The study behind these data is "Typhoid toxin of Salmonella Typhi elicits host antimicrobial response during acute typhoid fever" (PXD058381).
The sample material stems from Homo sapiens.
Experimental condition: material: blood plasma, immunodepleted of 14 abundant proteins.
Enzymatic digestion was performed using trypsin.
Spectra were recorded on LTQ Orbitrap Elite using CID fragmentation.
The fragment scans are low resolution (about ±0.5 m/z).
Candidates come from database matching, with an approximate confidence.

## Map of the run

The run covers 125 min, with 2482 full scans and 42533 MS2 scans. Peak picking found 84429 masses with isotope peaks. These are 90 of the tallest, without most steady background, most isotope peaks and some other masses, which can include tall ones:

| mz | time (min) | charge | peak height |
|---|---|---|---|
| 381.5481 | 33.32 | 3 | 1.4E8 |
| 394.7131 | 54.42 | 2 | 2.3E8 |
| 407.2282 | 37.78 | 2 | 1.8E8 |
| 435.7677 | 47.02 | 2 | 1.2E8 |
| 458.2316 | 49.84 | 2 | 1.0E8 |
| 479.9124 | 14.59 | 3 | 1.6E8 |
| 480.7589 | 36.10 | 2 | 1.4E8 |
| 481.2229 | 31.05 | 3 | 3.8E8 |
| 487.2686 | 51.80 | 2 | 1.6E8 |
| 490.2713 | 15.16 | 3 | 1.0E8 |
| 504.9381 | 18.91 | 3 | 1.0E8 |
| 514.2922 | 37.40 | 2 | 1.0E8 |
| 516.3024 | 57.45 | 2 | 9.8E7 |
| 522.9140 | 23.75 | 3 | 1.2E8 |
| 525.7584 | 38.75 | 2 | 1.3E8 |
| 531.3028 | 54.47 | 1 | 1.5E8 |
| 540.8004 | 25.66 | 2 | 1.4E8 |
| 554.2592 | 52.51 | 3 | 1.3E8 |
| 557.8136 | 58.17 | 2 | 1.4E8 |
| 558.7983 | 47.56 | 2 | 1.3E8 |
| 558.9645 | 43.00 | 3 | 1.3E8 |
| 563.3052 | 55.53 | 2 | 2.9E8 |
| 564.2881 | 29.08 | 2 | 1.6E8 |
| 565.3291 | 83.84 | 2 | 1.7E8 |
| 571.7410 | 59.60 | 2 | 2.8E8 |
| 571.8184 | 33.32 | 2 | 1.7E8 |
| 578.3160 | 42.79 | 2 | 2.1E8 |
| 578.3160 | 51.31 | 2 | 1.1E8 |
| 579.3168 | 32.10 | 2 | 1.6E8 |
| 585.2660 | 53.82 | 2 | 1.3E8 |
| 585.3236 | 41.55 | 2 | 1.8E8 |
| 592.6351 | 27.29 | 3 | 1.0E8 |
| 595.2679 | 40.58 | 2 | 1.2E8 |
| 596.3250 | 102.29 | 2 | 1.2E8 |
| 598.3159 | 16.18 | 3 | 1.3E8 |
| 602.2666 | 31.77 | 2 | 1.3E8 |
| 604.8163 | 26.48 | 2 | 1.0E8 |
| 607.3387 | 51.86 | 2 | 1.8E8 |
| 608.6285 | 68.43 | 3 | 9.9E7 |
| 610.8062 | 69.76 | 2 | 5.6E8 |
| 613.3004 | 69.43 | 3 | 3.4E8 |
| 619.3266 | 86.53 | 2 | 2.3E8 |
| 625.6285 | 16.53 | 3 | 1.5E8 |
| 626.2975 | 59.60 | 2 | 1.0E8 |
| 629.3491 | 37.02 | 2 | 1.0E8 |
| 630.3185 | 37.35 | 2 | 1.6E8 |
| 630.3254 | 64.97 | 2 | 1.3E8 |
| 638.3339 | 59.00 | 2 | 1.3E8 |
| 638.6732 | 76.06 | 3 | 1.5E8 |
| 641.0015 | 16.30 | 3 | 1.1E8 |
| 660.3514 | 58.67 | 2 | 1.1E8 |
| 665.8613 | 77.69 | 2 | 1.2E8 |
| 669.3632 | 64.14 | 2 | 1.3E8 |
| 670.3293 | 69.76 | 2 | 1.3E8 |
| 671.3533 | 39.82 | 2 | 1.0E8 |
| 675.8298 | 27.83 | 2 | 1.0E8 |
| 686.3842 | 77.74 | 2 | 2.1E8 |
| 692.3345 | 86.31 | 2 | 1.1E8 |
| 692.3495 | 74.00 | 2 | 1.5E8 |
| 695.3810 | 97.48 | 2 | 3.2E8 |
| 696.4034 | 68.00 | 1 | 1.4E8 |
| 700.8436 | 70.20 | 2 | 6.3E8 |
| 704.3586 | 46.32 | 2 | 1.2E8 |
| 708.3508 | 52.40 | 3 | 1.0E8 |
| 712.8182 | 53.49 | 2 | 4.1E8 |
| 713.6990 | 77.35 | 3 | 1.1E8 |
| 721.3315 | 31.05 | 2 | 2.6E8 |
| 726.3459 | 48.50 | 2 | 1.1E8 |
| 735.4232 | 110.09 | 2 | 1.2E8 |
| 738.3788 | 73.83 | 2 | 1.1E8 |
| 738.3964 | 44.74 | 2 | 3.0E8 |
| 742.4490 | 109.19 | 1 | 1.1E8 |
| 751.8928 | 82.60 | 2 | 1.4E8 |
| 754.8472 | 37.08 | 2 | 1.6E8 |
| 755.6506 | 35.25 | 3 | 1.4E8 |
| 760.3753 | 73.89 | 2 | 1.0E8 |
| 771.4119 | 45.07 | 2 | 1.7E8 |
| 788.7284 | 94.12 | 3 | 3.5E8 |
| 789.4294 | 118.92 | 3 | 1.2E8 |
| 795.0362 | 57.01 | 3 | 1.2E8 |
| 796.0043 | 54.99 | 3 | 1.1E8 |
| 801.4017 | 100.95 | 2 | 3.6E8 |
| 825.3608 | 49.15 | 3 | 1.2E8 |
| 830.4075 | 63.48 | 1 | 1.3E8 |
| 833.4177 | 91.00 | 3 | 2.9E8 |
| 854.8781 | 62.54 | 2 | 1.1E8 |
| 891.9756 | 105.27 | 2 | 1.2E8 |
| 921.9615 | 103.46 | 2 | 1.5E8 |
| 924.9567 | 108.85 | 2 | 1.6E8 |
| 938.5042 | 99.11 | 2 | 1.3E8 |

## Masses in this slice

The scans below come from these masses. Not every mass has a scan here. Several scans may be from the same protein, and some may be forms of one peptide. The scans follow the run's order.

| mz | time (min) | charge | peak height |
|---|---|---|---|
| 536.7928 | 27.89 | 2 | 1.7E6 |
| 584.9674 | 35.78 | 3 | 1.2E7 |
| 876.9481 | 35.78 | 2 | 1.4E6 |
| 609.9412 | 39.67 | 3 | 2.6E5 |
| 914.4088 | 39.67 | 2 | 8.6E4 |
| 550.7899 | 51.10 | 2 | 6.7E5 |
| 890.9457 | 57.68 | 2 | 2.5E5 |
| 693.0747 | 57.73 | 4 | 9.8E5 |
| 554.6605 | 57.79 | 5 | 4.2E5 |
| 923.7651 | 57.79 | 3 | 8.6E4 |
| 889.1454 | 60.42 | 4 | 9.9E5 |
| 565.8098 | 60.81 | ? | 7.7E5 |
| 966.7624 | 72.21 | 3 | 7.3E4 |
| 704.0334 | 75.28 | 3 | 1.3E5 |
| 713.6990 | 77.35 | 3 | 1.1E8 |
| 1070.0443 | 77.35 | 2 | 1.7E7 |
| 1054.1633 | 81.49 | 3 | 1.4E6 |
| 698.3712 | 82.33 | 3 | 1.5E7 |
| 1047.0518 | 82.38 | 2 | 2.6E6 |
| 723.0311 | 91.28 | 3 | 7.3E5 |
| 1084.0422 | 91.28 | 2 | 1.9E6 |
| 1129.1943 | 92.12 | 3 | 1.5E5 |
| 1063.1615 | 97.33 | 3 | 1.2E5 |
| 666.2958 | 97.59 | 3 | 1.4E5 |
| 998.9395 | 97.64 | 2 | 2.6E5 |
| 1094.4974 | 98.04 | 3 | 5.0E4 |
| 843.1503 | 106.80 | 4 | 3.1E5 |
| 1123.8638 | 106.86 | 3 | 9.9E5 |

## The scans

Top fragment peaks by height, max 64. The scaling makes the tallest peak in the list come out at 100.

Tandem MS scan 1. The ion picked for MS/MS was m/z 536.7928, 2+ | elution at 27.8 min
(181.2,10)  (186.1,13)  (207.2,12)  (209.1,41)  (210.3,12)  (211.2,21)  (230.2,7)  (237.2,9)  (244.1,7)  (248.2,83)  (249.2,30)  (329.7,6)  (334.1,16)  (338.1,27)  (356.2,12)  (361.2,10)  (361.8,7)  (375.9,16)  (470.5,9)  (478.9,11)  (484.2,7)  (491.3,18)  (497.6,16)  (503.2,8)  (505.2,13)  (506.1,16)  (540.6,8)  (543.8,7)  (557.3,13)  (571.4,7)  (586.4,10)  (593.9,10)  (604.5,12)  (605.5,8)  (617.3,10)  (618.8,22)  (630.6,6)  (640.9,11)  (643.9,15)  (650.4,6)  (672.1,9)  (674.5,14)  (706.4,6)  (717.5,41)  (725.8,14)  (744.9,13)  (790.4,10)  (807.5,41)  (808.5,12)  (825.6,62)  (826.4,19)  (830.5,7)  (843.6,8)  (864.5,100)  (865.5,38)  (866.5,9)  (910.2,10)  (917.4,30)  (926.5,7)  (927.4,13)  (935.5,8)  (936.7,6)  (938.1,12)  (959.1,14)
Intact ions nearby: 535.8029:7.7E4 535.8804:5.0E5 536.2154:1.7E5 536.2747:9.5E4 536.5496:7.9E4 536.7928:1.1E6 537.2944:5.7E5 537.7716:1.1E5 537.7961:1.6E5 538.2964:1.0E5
Explained peaks:
m/z 248.2: y2
m/z 491.3: y4
m/z 717.5: y6
m/z 864.5: y7
m/z 935.5: y8
m/z 209.1: b2
m/z 356.2: b3
m/z 825.6: b7
m/z 926.5: b8
m/z 230.2: y2-H2O
m/z 586.4: y5-H2O
m/z 338.1: b3-H2O
m/z 807.5: b7-H2O
m/z 181.2: a2
m/z 808.5: b7-H2O 13C
m/z 826.4: b7 13C
m/z 865.5: y7 13C
Putative peptide: HAFILQDTK
Estimated confidence: confident
Source protein: Complement C2 (C2, P06681)

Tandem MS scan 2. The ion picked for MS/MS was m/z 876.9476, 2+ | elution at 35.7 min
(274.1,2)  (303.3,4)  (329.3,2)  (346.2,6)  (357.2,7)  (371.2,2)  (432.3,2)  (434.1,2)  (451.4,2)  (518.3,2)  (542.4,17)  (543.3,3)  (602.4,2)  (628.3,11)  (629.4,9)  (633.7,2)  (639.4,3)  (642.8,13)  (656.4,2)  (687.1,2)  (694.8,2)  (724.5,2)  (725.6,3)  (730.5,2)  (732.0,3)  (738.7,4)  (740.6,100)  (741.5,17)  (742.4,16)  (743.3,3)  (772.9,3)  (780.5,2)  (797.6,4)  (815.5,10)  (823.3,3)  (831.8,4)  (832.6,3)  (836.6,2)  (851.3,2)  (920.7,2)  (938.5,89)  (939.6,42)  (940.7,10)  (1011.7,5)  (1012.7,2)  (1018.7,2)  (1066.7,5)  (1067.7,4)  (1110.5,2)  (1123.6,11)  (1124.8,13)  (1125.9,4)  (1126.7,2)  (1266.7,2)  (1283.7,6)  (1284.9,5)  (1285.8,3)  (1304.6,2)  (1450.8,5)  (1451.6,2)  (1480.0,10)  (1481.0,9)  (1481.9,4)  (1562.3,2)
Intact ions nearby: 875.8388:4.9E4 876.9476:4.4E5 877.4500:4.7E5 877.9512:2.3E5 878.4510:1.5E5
Explained peaks:
m/z 303.3: y2
m/z 432.3: y3
m/z 628.3: y5
m/z 742.4: y6
m/z 938.5: y8
m/z 1066.7: y9
m/z 1123.6: y10
m/z 1283.7: y11
m/z 1480.0: y13
m/z 740.6: y13++
m/z 274.1: b2
m/z 815.5: b7
m/z 1011.7: b9
m/z 1450.8: b13
m/z 724.5: y6-H2O
m/z 725.6: y6-NH3
m/z 1266.7: y11-NH3
m/z 743.3: y6 13C
m/z 939.6: y8 13C
m/z 1012.7: b9 13C
m/z 1067.7: y9 13C
m/z 1284.9: y11 13C
m/z 1451.6: b13 13C
m/z 1481.0: y13 13C
Putative peptide: C[Carbamidomethyl]LPVC[Carbamidomethyl]GKPVNPVEQR
Estimated confidence: confident
Source protein: Complement C1r subcomponent (C1R, P00736)

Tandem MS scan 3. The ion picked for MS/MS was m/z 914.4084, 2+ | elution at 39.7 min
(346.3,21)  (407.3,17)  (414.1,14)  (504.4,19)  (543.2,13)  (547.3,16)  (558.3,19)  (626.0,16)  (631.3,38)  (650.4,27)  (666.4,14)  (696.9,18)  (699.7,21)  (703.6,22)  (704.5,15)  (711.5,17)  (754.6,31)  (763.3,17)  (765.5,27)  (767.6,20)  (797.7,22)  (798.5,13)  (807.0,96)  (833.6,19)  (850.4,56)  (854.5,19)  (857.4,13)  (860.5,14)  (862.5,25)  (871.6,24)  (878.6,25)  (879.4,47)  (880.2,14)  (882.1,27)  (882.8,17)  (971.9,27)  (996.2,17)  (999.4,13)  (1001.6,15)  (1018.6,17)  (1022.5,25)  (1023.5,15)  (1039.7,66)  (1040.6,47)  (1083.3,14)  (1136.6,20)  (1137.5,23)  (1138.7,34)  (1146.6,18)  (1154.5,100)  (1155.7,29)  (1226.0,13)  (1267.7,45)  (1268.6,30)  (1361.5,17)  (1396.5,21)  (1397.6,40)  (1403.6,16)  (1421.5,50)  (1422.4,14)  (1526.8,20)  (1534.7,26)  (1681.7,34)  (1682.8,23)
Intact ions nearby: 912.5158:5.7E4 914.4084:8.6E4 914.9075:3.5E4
Explained peaks:
m/z 407.3: y3
m/z 650.4: y5
m/z 765.5: y6
m/z 879.4: y7
m/z 1039.7: y8
m/z 1154.5: y9
m/z 1267.7: y10
m/z 1396.5: y11
m/z 807.0: y13++
m/z 1421.5: b12
m/z 711.5: b12++
m/z 1534.7: b13
m/z 1681.7: b14
m/z 504.4: y4-H2O
m/z 862.5: y7-NH3
m/z 1137.5: y9-NH3
m/z 754.6: y12-H2O++
m/z 414.1: b4-H2O
m/z 543.2: b5-H2O
m/z 1403.6: b12-H2O
m/z 1040.6: y8 13C
m/z 1268.6: y10 13C
m/z 1422.4: b12 13C
m/z 1682.8: b14 13C
Putative peptide: SQSEEIDC[Carbamidomethyl]NDKDLFK
Estimated confidence: confident
Source protein: Kininogen-1 (KNG1, P01042)

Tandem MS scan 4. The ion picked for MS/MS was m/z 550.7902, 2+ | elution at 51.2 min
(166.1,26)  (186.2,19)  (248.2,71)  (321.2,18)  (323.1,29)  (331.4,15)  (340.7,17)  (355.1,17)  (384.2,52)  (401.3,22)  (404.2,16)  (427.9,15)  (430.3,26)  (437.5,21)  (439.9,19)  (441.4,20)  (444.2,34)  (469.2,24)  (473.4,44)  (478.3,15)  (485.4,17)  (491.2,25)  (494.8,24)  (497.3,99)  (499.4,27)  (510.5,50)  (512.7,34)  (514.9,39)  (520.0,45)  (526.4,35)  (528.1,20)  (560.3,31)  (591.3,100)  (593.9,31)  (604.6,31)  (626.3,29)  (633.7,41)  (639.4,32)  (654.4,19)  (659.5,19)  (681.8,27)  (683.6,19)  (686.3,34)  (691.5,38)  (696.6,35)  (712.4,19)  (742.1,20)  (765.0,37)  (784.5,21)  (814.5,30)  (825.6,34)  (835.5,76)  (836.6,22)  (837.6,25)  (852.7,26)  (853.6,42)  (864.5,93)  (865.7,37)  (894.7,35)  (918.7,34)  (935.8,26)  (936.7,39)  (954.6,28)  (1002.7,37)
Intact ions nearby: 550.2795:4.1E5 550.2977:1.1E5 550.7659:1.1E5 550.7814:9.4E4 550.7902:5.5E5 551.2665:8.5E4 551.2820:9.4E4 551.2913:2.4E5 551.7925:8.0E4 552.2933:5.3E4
Relative to scan 1, this peptide measures about 27.99 Da heavier. Recurring here: scan 1's y2, y4 and y7. Shifted by that mass: that scan's b3 to 384.2, b7 to 853.6, b8 to 954.6.
Explained peaks:
m/z 248.2: y2
m/z 491.2: y4
m/z 604.6: y5
m/z 864.5: y7
m/z 166.1: b1
m/z 384.2: b3
m/z 497.3: b4
m/z 853.6: b7
m/z 954.6: b8
m/z 835.5: b7-H2O
m/z 836.6: b7-H2O 13C
m/z 865.7: y7 13C
Putative peptide: [Formyl]-HAFILQDTK
Estimated confidence: probable
Source protein: Complement C2 (C2, P06681)

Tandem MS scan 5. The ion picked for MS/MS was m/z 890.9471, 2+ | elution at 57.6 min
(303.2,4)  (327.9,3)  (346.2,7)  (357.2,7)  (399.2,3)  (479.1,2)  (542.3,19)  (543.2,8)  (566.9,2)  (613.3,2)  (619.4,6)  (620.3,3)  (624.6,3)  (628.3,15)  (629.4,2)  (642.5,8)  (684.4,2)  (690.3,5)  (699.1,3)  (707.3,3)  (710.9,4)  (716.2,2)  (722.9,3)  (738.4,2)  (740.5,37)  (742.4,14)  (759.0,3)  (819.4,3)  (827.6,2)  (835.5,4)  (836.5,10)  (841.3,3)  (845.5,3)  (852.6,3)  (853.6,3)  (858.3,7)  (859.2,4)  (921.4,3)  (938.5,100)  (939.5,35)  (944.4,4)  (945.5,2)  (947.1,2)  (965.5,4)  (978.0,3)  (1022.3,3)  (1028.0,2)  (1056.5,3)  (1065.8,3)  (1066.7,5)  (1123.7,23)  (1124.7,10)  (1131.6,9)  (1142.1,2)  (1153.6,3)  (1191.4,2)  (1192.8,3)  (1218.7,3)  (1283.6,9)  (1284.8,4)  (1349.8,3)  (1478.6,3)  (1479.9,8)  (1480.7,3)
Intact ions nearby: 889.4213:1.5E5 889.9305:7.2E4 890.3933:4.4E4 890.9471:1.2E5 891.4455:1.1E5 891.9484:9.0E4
Against scan 2, the neutral mass is about 28.00 Da heavier. Recurring here: scan 2's y5, y6, y8, y9, y10, y11, y13 and y13++. Moved by the same mass: that scan's b13 to 1478.6.
Explained peaks:
m/z 303.2: y2
m/z 628.3: y5
m/z 742.4: y6
m/z 938.5: y8
m/z 1066.7: y9
m/z 1123.7: y10
m/z 1283.6: y11
m/z 642.5: y11++
m/z 1479.9: y13
m/z 740.5: y13++
m/z 399.2: b3
m/z 1153.6: b10
m/z 1349.8: b12
m/z 1478.6: b13
m/z 921.4: y8-NH3
m/z 629.4: y5 13C
m/z 939.5: y8 13C
m/z 1124.7: y10 13C
m/z 1480.7: y13 13C
Putative peptide: [Formyl]-C[Carbamidomethyl]LPVC[Carbamidomethyl]GKPVNPVEQR
Estimated confidence: probable
Source protein: Complement C1r subcomponent (C1R, P00736)

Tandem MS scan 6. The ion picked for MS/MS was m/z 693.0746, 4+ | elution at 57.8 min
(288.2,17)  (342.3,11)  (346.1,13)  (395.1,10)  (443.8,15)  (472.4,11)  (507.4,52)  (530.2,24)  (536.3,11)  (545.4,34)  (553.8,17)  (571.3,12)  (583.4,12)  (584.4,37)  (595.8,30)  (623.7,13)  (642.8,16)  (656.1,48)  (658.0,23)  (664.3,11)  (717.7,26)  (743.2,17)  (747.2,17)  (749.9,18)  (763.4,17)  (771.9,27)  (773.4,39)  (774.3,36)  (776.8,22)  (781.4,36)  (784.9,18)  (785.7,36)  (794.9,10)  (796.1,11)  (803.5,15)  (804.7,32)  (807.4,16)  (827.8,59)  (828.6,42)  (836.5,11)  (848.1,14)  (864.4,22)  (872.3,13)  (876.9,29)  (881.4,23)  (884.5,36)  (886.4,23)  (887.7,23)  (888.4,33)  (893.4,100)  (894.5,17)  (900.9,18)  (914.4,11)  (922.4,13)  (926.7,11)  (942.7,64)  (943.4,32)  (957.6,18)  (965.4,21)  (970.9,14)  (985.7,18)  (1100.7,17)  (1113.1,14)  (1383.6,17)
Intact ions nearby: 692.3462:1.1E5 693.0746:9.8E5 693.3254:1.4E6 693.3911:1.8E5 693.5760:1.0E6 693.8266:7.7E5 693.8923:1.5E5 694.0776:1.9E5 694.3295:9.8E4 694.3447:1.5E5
Explained peaks:
m/z 288.2: y2
m/z 545.4: y4
m/z 926.7: y7
m/z 507.4: y8++
m/z 771.9: y12++
m/z 893.4: y14++
m/z 595.8: y14+++
m/z 942.7: y15++
m/z 773.4: b6
m/z 886.4: b7
m/z 443.8: b7++
m/z 985.7: b8
m/z 922.4: b15++
m/z 970.9: b16++
m/z 1113.1: b18++
m/z 957.6: a8
Putative peptide: DGREWEIVNQDNHYSPHFQEIR
Estimated confidence: probable
Source protein: Dopamine beta-hydroxylase (DBH, P09172)

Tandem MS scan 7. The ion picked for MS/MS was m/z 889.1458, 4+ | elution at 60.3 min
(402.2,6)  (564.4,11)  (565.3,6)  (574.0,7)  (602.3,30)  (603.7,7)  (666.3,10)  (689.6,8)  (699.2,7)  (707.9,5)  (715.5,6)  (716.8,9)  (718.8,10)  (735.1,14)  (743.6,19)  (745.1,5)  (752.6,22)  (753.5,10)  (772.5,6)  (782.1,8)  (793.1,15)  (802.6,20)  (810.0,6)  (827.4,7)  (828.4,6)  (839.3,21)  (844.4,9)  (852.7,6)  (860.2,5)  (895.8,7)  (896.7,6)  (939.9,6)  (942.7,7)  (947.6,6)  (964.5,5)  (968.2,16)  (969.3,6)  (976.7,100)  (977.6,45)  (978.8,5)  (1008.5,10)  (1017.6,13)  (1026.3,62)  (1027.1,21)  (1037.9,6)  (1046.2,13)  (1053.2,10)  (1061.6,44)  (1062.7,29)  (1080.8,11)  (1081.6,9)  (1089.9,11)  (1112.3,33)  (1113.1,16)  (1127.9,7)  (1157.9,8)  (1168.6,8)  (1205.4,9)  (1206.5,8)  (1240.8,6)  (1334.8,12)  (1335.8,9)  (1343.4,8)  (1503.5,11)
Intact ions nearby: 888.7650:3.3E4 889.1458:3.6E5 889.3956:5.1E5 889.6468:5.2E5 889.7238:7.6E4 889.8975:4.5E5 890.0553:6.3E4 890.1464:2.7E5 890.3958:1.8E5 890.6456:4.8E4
Explained peaks:
m/z 402.2: y4
m/z 602.3: y6
m/z 715.5: y7
m/z 772.5: y8
m/z 1080.8: y11
m/z 1240.8: y12
m/z 689.6: y13++
m/z 782.1: y16++
m/z 839.3: y17++
m/z 976.7: y19++
m/z 1026.3: y20++
m/z 1061.6: y21++
m/z 1112.3: y22++
m/z 1205.4: y24++
m/z 844.4: b7
m/z 666.3: b11++
m/z 716.8: b12++
m/z 1503.5: b13
m/z 752.6: b13++
m/z 1157.9: b21++
m/z 1343.4: b24++
m/z 827.4: b7-NH3
m/z 1081.6: y11 13C
Putative peptide: QC[Carbamidomethyl]RPNGMWDGETAVC[Carbamidomethyl]DNGAGHC[Carbamidomethyl]PNPGISLGAVR
Estimated confidence: confident
Source protein: Complement C2 (C2, P06681)

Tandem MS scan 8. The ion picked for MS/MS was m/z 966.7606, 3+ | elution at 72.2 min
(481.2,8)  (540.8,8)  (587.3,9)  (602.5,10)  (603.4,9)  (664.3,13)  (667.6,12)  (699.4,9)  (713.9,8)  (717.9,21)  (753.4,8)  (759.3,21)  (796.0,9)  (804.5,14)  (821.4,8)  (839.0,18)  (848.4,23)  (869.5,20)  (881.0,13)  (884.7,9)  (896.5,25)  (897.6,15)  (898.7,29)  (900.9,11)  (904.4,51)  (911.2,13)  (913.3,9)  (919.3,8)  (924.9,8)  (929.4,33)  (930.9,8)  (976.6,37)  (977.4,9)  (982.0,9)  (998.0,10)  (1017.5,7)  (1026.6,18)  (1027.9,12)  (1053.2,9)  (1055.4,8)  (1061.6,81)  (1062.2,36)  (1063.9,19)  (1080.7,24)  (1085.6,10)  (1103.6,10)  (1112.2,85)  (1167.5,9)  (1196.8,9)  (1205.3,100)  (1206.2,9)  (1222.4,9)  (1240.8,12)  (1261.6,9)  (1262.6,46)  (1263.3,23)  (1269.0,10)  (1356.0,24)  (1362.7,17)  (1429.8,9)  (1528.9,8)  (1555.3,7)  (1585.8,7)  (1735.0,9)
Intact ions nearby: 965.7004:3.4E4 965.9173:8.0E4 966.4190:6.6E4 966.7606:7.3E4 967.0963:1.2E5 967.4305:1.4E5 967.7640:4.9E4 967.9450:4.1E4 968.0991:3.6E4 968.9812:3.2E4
Compared with scan 7, this peptide measures about 655.29 Da lighter. Recurring here: that scan's y6, y11, y12, y17++, y19++, y21++, y22++ and y24++. Moved by the same mass: that scan's b13 to 848.4 (b8 here).
Explained peaks:
m/z 602.5: y6
m/z 869.5: y9
m/z 1080.7: y11
m/z 540.8: y11++
m/z 1240.8: y12
m/z 717.9: y14++
m/z 753.4: y15++
m/z 839.0: y17++
m/z 896.5: y18++
m/z 976.6: y19++
m/z 1061.6: y21++
m/z 1112.2: y22++
m/z 1205.3: y24++
m/z 1262.6: y25++
m/z 1356.0: y26++
m/z 904.4: y26+++
m/z 848.4: b8
m/z 1222.4: b11
m/z 1063.9: b20++
m/z 1362.7: b27++
m/z 759.3: b7-H2O
m/z 929.4: b9-H2O
m/z 900.9: b17-H2O++
Putative peptide: GMWDGETAVC[Carbamidomethyl]DNGAGHC[Carbamidomethyl]PNPGISLGAVR
Estimated confidence: confident
Source protein: Complement C2 (C2, P06681)

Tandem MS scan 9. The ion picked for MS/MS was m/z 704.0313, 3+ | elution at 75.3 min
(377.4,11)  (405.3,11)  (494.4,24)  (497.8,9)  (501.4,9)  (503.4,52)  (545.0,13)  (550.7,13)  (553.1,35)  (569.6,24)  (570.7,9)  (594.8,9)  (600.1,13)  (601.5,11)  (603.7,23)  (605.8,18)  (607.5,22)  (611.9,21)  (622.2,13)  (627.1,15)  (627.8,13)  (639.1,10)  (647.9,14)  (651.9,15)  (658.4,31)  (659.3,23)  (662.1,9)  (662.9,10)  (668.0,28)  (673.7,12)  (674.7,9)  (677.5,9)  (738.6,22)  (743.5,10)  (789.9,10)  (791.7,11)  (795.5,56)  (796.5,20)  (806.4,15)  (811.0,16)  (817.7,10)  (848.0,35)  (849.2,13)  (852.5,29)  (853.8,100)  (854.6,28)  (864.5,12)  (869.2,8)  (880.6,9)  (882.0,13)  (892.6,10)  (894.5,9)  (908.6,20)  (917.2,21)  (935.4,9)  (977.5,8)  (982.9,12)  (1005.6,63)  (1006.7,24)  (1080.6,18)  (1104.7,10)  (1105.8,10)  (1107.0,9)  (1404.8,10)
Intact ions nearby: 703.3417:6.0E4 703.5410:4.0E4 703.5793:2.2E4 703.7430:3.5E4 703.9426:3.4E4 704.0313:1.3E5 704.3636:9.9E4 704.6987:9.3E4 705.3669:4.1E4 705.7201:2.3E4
Explained peaks:
m/z 494.4: y4
m/z 607.5: y5
m/z 738.6: y6
m/z 795.5: y7
m/z 908.6: y8
m/z 1005.6: y9
m/z 503.4: y9++
m/z 853.8: y15++
m/z 935.4: y16++
m/z 405.3: b3
m/z 817.7: b7
m/z 977.5: b8
m/z 1105.8: b9
m/z 553.1: b9++
m/z 658.4: b11++
m/z 852.5: b15++
m/z 743.5: b13-H2O++
m/z 377.4: a3
m/z 796.5: y7 13C
m/z 1006.7: y9 13C
Putative peptide: KIYPTVN[Deamidated]C[Carbamidomethyl]QPLGMISLM[Oxidation]K
Estimated confidence: probable
Runners-up: KIYPTVNC[Carbamidomethyl]Q[Deamidated]PLGMISLM[Oxidation]K, unlikely
Source protein: Kininogen-1 (KNG1, P01042)

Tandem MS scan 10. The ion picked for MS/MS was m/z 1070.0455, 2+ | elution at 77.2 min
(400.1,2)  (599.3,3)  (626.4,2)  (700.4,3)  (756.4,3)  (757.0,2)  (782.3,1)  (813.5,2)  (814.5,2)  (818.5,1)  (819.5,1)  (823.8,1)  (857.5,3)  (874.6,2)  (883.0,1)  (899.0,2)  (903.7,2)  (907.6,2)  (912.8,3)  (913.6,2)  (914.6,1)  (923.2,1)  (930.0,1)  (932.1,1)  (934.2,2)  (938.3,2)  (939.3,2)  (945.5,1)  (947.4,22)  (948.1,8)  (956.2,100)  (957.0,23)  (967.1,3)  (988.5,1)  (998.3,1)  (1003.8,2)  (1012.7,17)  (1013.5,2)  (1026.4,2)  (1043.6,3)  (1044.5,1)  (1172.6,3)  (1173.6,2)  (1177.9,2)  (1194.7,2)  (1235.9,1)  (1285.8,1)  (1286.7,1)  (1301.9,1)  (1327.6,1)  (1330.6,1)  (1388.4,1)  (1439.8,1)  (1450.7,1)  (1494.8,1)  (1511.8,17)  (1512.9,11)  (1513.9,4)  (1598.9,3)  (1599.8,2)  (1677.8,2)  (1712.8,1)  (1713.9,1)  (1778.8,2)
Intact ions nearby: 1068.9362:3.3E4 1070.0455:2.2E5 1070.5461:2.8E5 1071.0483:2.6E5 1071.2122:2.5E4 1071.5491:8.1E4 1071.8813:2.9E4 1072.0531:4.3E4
Explained peaks:
m/z 599.3: y5
m/z 700.4: y6
m/z 813.5: y7
m/z 1043.6: y9
m/z 1172.6: y10
m/z 1511.8: y13
m/z 756.4: y13++
m/z 1598.9: y14
m/z 956.2: y17++
m/z 1012.7: y18++
m/z 1677.8: b15
m/z 1778.8: b16
m/z 1003.8: y18-H2O++
m/z 947.4: y17-H2O++ or y17-NH3++
m/z 1044.5: y9 13C
m/z 1173.6: y10 13C
m/z 1512.9: y13 13C
m/z 1599.8: y14 13C
Putative peptide: DIPTNSPELEETLTHTITK
Estimated confidence: confident
Source protein: Kininogen-1 (KNG1, P01042)

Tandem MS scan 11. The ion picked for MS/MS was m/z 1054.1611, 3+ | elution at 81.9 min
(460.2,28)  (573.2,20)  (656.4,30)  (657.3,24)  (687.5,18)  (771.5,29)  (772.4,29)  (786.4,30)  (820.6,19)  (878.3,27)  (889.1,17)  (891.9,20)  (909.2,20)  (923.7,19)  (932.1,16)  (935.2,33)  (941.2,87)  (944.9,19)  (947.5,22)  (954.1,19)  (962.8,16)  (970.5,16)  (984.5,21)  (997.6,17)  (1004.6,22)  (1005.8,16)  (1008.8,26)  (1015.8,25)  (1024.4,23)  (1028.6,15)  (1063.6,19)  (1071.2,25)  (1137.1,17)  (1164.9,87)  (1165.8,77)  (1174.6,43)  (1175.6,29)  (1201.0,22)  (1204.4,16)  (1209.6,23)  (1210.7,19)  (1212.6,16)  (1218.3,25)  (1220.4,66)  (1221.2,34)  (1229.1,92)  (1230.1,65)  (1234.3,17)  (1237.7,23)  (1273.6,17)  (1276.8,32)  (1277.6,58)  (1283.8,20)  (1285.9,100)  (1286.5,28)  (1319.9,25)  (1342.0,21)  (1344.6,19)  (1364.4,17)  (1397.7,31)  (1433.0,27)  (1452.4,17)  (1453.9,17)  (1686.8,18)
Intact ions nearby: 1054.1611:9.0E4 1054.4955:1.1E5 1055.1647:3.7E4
Explained peaks:
m/z 656.4: y5
m/z 771.5: y6
m/z 1174.6: y9
m/z 1273.6: y10
m/z 1344.6: y11
m/z 909.2: y15++
m/z 1164.9: y20++
m/z 1229.1: y21++
m/z 1285.9: y22++
m/z 1342.0: y23++
m/z 997.6: y8-NH3
m/z 1276.8: y22-H2O++
m/z 460.2: b4-NH3
m/z 935.2: b17-H2O++
m/z 1175.6: y9 13C
Putative peptide: QGYQLIEGNQVLHSFTAVC[Carbamidomethyl]QDDGTWHR picked at isotope +1
Estimated confidence: probable
Source protein: Complement C1r subcomponent (C1R, P00736)

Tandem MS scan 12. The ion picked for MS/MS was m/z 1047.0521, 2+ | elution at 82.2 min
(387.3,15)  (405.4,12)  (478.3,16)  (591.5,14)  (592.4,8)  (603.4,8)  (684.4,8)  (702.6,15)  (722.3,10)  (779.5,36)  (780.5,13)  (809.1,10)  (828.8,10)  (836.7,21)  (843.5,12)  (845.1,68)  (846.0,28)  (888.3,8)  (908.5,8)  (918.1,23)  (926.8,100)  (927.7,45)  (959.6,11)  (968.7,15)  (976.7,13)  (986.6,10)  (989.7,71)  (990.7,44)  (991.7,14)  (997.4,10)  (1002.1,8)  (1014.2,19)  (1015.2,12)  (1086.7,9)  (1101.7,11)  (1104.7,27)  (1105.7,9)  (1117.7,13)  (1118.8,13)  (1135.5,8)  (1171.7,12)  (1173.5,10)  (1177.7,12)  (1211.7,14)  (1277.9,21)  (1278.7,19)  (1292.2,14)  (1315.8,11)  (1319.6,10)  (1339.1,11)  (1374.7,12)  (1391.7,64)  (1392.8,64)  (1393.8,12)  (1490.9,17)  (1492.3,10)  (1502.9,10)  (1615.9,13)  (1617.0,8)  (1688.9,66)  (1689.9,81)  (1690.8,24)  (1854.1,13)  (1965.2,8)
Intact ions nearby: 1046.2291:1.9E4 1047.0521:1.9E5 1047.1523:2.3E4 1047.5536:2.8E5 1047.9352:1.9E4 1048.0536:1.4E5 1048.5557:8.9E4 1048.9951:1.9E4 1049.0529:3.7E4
Against scan 9, the neutral mass is about 16.98 Da lighter. Shared peaks include that scan's b3. Moved by the same mass, divided by the ion's charge: that scan's y15++ to 845.1, y16++ to 926.8.
Explained peaks:
m/z 478.3: y4
m/z 591.5: y5
m/z 779.5: y7
m/z 989.7: y9
m/z 1117.7: y10
m/z 1277.9: y11
m/z 1391.7: y12
m/z 1490.9: y13
m/z 1688.9: y15
m/z 845.1: y15++
m/z 926.8: y16++
m/z 1965.2: y17
m/z 405.4: b3
m/z 603.4: b5
m/z 702.6: b6
m/z 976.7: b8
m/z 1104.7: b9
m/z 1502.9: b13
m/z 1615.9: b14
m/z 387.3: b3-H2O
m/z 959.6: b8-NH3
m/z 1086.7: b9-H2O
m/z 780.5: y7 13C
m/z 990.7: y9 13C
m/z 1105.7: b9 13C
m/z 1278.7: y11 13C
m/z 1392.8: y12 13C
m/z 1617.0: b14 13C
m/z 1689.9: y15 13C
Putative peptide: KIYPTVNC[Carbamidomethyl]QPLGMISLMK
Estimated confidence: confident
Source protein: Kininogen-1 (KNG1, P01042)

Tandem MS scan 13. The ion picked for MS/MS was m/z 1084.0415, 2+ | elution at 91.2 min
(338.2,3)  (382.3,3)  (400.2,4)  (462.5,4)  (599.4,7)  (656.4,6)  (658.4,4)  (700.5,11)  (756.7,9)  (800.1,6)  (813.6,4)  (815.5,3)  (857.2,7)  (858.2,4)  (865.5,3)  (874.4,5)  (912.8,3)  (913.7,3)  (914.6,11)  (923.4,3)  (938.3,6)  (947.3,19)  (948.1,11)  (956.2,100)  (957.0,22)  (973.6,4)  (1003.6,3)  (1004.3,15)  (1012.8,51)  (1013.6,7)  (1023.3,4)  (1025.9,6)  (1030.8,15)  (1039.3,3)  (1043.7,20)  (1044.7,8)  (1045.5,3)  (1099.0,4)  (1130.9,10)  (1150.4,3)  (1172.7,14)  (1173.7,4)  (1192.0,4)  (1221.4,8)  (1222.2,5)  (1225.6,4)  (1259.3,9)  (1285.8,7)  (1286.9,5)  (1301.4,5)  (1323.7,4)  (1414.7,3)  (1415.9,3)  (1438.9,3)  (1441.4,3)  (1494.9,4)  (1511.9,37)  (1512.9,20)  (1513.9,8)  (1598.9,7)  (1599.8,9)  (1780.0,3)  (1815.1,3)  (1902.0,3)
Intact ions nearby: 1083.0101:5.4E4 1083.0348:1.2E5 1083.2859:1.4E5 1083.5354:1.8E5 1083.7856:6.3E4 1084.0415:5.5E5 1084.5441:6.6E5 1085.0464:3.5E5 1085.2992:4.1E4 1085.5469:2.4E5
Relative to scan 10, the neutral mass is about 27.99 Da heavier. Shared peaks include scan 10's y7, y9, y10, y13, y13++, y14, y17++ and y18++.
Explained peaks:
m/z 462.5: y4
m/z 599.4: y5
m/z 700.5: y6
m/z 813.6: y7
m/z 914.6: y8
m/z 1043.7: y9
m/z 1172.7: y10
m/z 1285.8: y11
m/z 1414.7: y12
m/z 1511.9: y13
m/z 756.7: y13++
m/z 1598.9: y14
m/z 800.1: y14++
m/z 857.2: y15++
m/z 956.2: y17++
m/z 1012.8: y18++
m/z 656.4: b6
m/z 1494.9: y13-NH3
m/z 947.3: y17-H2O++
m/z 1003.6: y18-H2O++
m/z 865.5: b8-NH3
m/z 1902.0: b17-H2O
m/z 1225.6: a11
m/z 1044.7: y9 13C
m/z 1173.7: y10 13C
m/z 1286.9: y11 13C
m/z 1512.9: y13 13C
Putative peptide: [Formyl]-DIPTNSPELEETLTHTITK
Estimated confidence: probable
Source protein: Kininogen-1 (KNG1, P01042)

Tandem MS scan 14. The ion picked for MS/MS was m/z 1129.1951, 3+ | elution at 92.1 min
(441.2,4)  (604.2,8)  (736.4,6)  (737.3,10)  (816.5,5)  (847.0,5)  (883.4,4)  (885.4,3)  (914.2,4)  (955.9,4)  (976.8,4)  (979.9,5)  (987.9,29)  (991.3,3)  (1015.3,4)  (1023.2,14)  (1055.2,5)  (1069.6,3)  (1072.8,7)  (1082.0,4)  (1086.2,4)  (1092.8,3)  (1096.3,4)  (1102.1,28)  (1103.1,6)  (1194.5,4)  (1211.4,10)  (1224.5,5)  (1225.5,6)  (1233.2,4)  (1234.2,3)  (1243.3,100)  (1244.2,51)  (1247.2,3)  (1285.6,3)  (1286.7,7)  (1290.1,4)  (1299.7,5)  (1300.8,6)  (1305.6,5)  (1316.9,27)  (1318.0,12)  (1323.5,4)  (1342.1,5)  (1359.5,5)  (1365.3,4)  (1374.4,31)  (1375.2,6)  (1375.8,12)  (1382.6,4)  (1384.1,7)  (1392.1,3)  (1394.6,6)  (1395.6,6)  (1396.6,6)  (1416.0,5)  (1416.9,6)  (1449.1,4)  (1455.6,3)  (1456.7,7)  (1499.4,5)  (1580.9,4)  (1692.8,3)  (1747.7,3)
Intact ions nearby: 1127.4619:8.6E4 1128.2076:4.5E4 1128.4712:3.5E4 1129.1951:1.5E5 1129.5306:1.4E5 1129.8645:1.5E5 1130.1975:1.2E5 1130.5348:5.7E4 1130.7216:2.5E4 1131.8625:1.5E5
Explained peaks:
m/z 816.5: y8
m/z 1300.8: y12
m/z 1692.8: y16
m/z 847.0: y16++
m/z 987.9: y19++
m/z 1023.2: y20++
m/z 1072.8: y21++
m/z 1194.5: y23++
m/z 1243.3: y24++
m/z 1316.9: y25++
m/z 1374.4: y26++
m/z 1455.6: y27++
m/z 1499.4: y28++
m/z 1285.6: b23++
m/z 737.3: b6-NH3
m/z 883.4: b7-H2O
m/z 1224.5: b10-H2O
m/z 1225.5: b10-NH3
m/z 1323.5: b11-H2O
m/z 1394.6: b12-H2O
Putative peptide: QPYSYDFPEDVAPALGTSFSHM[Oxidation]LGATNPTQK
Estimated confidence: probable
Source protein: Complement C2 (C2, P06681)

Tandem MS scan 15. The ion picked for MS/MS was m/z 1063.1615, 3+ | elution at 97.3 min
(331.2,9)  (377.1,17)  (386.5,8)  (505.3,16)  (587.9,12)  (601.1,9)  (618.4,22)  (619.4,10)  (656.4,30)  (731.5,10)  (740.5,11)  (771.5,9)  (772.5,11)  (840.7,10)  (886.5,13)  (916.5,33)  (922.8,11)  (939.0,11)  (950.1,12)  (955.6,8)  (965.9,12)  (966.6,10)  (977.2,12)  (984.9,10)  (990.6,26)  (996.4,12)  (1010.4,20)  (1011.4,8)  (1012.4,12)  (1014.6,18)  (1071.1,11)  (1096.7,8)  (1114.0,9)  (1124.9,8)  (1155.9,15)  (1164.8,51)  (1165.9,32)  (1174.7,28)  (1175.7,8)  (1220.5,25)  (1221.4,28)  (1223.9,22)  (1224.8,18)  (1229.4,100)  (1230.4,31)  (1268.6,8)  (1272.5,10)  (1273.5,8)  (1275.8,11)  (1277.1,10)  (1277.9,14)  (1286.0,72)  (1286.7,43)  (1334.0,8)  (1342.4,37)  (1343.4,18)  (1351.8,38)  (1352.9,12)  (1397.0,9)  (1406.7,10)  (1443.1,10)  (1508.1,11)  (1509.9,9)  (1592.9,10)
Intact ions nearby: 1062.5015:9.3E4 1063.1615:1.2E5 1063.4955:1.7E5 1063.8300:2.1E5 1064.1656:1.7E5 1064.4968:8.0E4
Explained peaks:
m/z 656.4: y5
m/z 771.5: y6
m/z 386.5: y6++
m/z 886.5: y7
m/z 1014.6: y8
m/z 1174.7: y9
m/z 587.9: y9++
m/z 1592.9: y13
m/z 840.7: y14++
m/z 965.9: y16++
m/z 1164.8: y20++
m/z 1229.4: y21++
m/z 1286.0: y22++
m/z 1342.4: y23++
m/z 377.1: b3
m/z 505.3: b4
m/z 618.4: b5
m/z 731.5: b6
m/z 922.8: b16++
m/z 619.4: b5 13C
m/z 1175.7: y9 13C
Putative peptide: [Formyl]-QGYQLIEGNQVLHSFTAVC[Carbamidomethyl]QDDGTWHR
Estimated confidence: probable
Source protein: Complement C1r subcomponent (C1R, P00736)

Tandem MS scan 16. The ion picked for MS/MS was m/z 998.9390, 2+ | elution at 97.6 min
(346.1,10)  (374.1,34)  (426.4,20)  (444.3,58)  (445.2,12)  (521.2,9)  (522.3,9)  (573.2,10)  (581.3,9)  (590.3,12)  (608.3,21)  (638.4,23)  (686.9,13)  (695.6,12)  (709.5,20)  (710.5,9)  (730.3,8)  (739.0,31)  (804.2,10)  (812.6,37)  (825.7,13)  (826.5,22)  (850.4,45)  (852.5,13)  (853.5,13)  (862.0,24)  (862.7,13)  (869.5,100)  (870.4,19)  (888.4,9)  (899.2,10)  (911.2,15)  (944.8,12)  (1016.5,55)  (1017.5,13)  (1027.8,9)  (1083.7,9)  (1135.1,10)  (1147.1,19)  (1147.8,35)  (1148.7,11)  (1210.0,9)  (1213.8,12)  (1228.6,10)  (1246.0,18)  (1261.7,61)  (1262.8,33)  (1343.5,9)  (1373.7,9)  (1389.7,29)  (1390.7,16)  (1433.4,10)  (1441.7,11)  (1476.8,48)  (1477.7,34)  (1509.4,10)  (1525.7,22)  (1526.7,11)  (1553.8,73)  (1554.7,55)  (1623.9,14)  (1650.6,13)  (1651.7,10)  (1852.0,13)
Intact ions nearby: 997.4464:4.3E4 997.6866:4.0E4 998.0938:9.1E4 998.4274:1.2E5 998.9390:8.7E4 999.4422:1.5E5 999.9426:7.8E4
Explained peaks:
m/z 444.3: y4
m/z 581.3: y5
m/z 638.4: y6
m/z 709.5: y7
m/z 869.5: y8
m/z 1016.5: y9
m/z 1147.8: y10
m/z 1261.7: y11
m/z 1389.7: y12
m/z 695.6: y12++
m/z 1476.8: y13
m/z 739.0: y13++
m/z 1623.9: y14
m/z 812.6: y14++
m/z 862.0: y15++
m/z 374.1: b3
m/z 521.2: b4
m/z 608.3: b5
m/z 850.4: b7
m/z 1553.8: b13
m/z 1650.6: b14
m/z 590.3: b5-H2O
m/z 346.1: a3
m/z 1525.7: a13
m/z 426.4: y4-H2O or y8-H2O++
m/z 445.2: y4 13C
m/z 710.5: y7 13C
m/z 870.4: y8 13C
m/z 1017.5: y9 13C
m/z 1148.7: y10 13C
m/z 1262.8: y11 13C
m/z 1390.7: y12 13C
m/z 1477.7: y13 13C
m/z 1554.7: b13 13C
m/z 1651.7: b14 13C
Putative peptide: [Formyl]-MDVFSQNMFC[Carbamidomethyl]AGHPSLK
Estimated confidence: probable
Source protein: Complement C1r subcomponent (C1R, P00736)

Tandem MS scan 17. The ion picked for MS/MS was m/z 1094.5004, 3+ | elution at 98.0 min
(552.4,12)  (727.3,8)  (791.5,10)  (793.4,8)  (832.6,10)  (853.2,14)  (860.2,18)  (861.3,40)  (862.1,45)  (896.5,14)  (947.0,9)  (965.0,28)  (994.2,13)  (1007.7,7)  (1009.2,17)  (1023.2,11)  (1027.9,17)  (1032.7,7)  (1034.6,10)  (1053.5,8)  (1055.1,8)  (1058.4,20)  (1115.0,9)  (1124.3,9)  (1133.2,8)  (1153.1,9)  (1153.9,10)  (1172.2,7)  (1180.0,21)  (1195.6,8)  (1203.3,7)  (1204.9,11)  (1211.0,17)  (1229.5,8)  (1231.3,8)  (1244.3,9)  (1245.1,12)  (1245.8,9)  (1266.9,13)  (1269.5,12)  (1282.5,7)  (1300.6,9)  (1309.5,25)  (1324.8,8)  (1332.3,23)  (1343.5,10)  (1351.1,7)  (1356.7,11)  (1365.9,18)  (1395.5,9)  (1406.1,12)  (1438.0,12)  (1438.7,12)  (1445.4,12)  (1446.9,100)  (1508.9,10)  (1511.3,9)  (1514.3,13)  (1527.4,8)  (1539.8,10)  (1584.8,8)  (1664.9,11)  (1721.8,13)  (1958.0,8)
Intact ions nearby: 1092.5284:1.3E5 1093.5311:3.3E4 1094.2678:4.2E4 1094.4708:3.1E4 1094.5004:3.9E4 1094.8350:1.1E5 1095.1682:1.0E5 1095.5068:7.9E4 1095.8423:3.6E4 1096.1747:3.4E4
Explained peaks:
m/z 552.4: y5
m/z 793.4: y7
m/z 1034.6: y9
m/z 1153.1: y19++
m/z 1211.0: y20++
m/z 1266.9: y21++
m/z 1324.8: y22++
m/z 1511.3: y25++
m/z 1007.7: y25+++
m/z 1229.5: b10
m/z 1584.8: b13
m/z 1721.8: b14
m/z 861.3: b14++
m/z 1124.3: b18++
m/z 1245.1: b20++
m/z 1309.5: b21++
m/z 1365.9: b22++
m/z 1539.8: b25++
m/z 1356.7: b22-H2O++
m/z 1446.9: y24++ or b23++
Putative peptide: FLEPFDIDDHQQVHC[Trioxidation]PYDQLQIYANGK
Estimated confidence: likely
Source protein: Complement C1r subcomponent (C1R, P00736), if the peptide is right

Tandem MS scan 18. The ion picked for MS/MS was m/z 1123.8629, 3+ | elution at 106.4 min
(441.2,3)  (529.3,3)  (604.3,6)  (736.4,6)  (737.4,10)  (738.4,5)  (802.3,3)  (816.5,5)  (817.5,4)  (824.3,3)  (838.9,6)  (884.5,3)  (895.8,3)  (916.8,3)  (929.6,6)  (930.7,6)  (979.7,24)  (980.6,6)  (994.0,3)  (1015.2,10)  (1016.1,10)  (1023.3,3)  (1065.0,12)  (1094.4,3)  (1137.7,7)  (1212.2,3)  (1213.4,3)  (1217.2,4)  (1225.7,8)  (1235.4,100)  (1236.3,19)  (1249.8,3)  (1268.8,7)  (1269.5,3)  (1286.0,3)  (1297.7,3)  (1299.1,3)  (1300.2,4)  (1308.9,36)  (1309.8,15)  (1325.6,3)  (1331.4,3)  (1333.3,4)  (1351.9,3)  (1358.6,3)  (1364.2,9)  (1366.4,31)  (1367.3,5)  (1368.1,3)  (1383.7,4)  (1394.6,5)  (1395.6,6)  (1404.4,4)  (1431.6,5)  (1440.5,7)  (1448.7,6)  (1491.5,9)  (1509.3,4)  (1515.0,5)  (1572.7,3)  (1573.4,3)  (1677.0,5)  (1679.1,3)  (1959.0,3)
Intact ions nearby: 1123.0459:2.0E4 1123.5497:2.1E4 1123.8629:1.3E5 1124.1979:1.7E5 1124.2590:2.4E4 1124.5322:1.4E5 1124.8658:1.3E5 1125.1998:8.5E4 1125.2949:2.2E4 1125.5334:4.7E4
Against scan 14, the neutral mass is about 16.00 Da lighter. Shared peaks include scan 14's y8. Shifted by that mass, divided by the ion's charge: scan 14's y16 to 1677.0, y19++ to 979.7, y20++ to 1015.2, y21++ to 1065.0, y24++ to 1235.4.
Explained peaks:
m/z 816.5: y8
m/z 929.6: y9
m/z 1431.6: y13
m/z 1677.0: y16
m/z 979.7: y19++
m/z 1015.2: y20++
m/z 1065.0: y21++
m/z 1235.4: y24++
m/z 1308.9: y25++
m/z 1366.4: y26++
m/z 1491.5: y28++
m/z 1572.7: y29++
m/z 736.4: b6-H2O
m/z 737.4: b6-NH3
m/z 1394.6: b12-H2O
m/z 1395.6: b12-NH3
m/z 738.4: b6-NH3 13C
Putative peptide: QPYSYDFPEDVAPALGTSFSHMLGATNPTQK
Estimated confidence: confident
Source protein: Complement C2 (C2, P06681)

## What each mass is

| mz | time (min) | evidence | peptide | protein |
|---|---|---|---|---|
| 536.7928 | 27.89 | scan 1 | HAFILQDTK | C2 |
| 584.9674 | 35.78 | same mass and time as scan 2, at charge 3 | C[Carbamidomethyl]LPVC[Carbamidomethyl]GKPVNPVEQR | C1R |
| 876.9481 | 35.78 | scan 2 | C[Carbamidomethyl]LPVC[Carbamidomethyl]GKPVNPVEQR | C1R |
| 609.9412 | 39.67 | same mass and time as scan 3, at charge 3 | SQSEEIDC[Carbamidomethyl]NDKDLFK | KNG1 |
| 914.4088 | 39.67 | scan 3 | SQSEEIDC[Carbamidomethyl]NDKDLFK | KNG1 |
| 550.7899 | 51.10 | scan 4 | [Formyl]-HAFILQDTK | C2 |
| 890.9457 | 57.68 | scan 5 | [Formyl]-C[Carbamidomethyl]LPVC[Carbamidomethyl]GKPVNPVEQR | C1R |
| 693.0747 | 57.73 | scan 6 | DGREWEIVNQDNHYSPHFQEIR | DBH |
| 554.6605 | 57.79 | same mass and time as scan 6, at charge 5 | DGREWEIVNQDNHYSPHFQEIR | DBH |
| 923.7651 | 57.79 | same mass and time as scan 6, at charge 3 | DGREWEIVNQDNHYSPHFQEIR | DBH |
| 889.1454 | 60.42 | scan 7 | QC[Carbamidomethyl]RPNGMWDGETAVC[Carbamidomethyl]DNGAGHC[Carbamidomethyl]PNPGISLGAVR | C2 |
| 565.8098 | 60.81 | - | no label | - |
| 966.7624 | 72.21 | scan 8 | GMWDGETAVC[Carbamidomethyl]DNGAGHC[Carbamidomethyl]PNPGISLGAVR | C2 |
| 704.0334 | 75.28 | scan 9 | KIYPTVN[Deamidated]C[Carbamidomethyl]QPLGMISLM[Oxidation]K (site uncertain) | KNG1 |
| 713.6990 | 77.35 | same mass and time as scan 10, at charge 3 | DIPTNSPELEETLTHTITK | KNG1 |
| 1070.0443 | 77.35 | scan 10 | DIPTNSPELEETLTHTITK | KNG1 |
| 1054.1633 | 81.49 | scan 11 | QGYQLIEGNQVLHSFTAVC[Carbamidomethyl]QDDGTWHR picked at isotope +1 | C1R |
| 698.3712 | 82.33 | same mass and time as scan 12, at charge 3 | KIYPTVNC[Carbamidomethyl]QPLGMISLMK | KNG1 |
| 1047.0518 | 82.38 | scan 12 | KIYPTVNC[Carbamidomethyl]QPLGMISLMK | KNG1 |
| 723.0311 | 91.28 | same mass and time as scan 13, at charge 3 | [Formyl]-DIPTNSPELEETLTHTITK | KNG1 |
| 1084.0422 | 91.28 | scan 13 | [Formyl]-DIPTNSPELEETLTHTITK | KNG1 |
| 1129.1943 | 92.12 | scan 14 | QPYSYDFPEDVAPALGTSFSHM[Oxidation]LGATNPTQK | C2 |
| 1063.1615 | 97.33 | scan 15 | [Formyl]-QGYQLIEGNQVLHSFTAVC[Carbamidomethyl]QDDGTWHR | C1R |
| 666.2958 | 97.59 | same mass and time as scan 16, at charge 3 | [Formyl]-MDVFSQNMFC[Carbamidomethyl]AGHPSLK | C1R |
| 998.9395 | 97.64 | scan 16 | [Formyl]-MDVFSQNMFC[Carbamidomethyl]AGHPSLK | C1R |
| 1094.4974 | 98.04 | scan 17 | FLEPFDIDDHQQVHC[Trioxidation]PYDQLQIYANGK (uncertain) | C1R, if the peptide is right |
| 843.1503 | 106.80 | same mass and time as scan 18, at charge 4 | QPYSYDFPEDVAPALGTSFSHMLGATNPTQK | C2 |
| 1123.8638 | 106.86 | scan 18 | QPYSYDFPEDVAPALGTSFSHMLGATNPTQK | C2 |

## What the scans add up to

- Scans 1, 4, 7, 8, 14 and 18: 4 peptides of Complement C2 (C2, P06681). These scans cover residues 130-162, 206-236 and 435-443 of its 752 residues.
- Scans 2, 5, 11, 15 and 16: 3 peptides of Complement C1r subcomponent (C1R, P00736). These scans cover residues 340-366, 447-461 and 630-646 of its 705 residues. Scan 17 may belong here too.
- Scans 3, 9, 10, 12 and 13: 3 peptides of Kininogen-1 (KNG1, P01042). These scans cover residues 21-35, 270-288 and 363-380 of its 644 residues.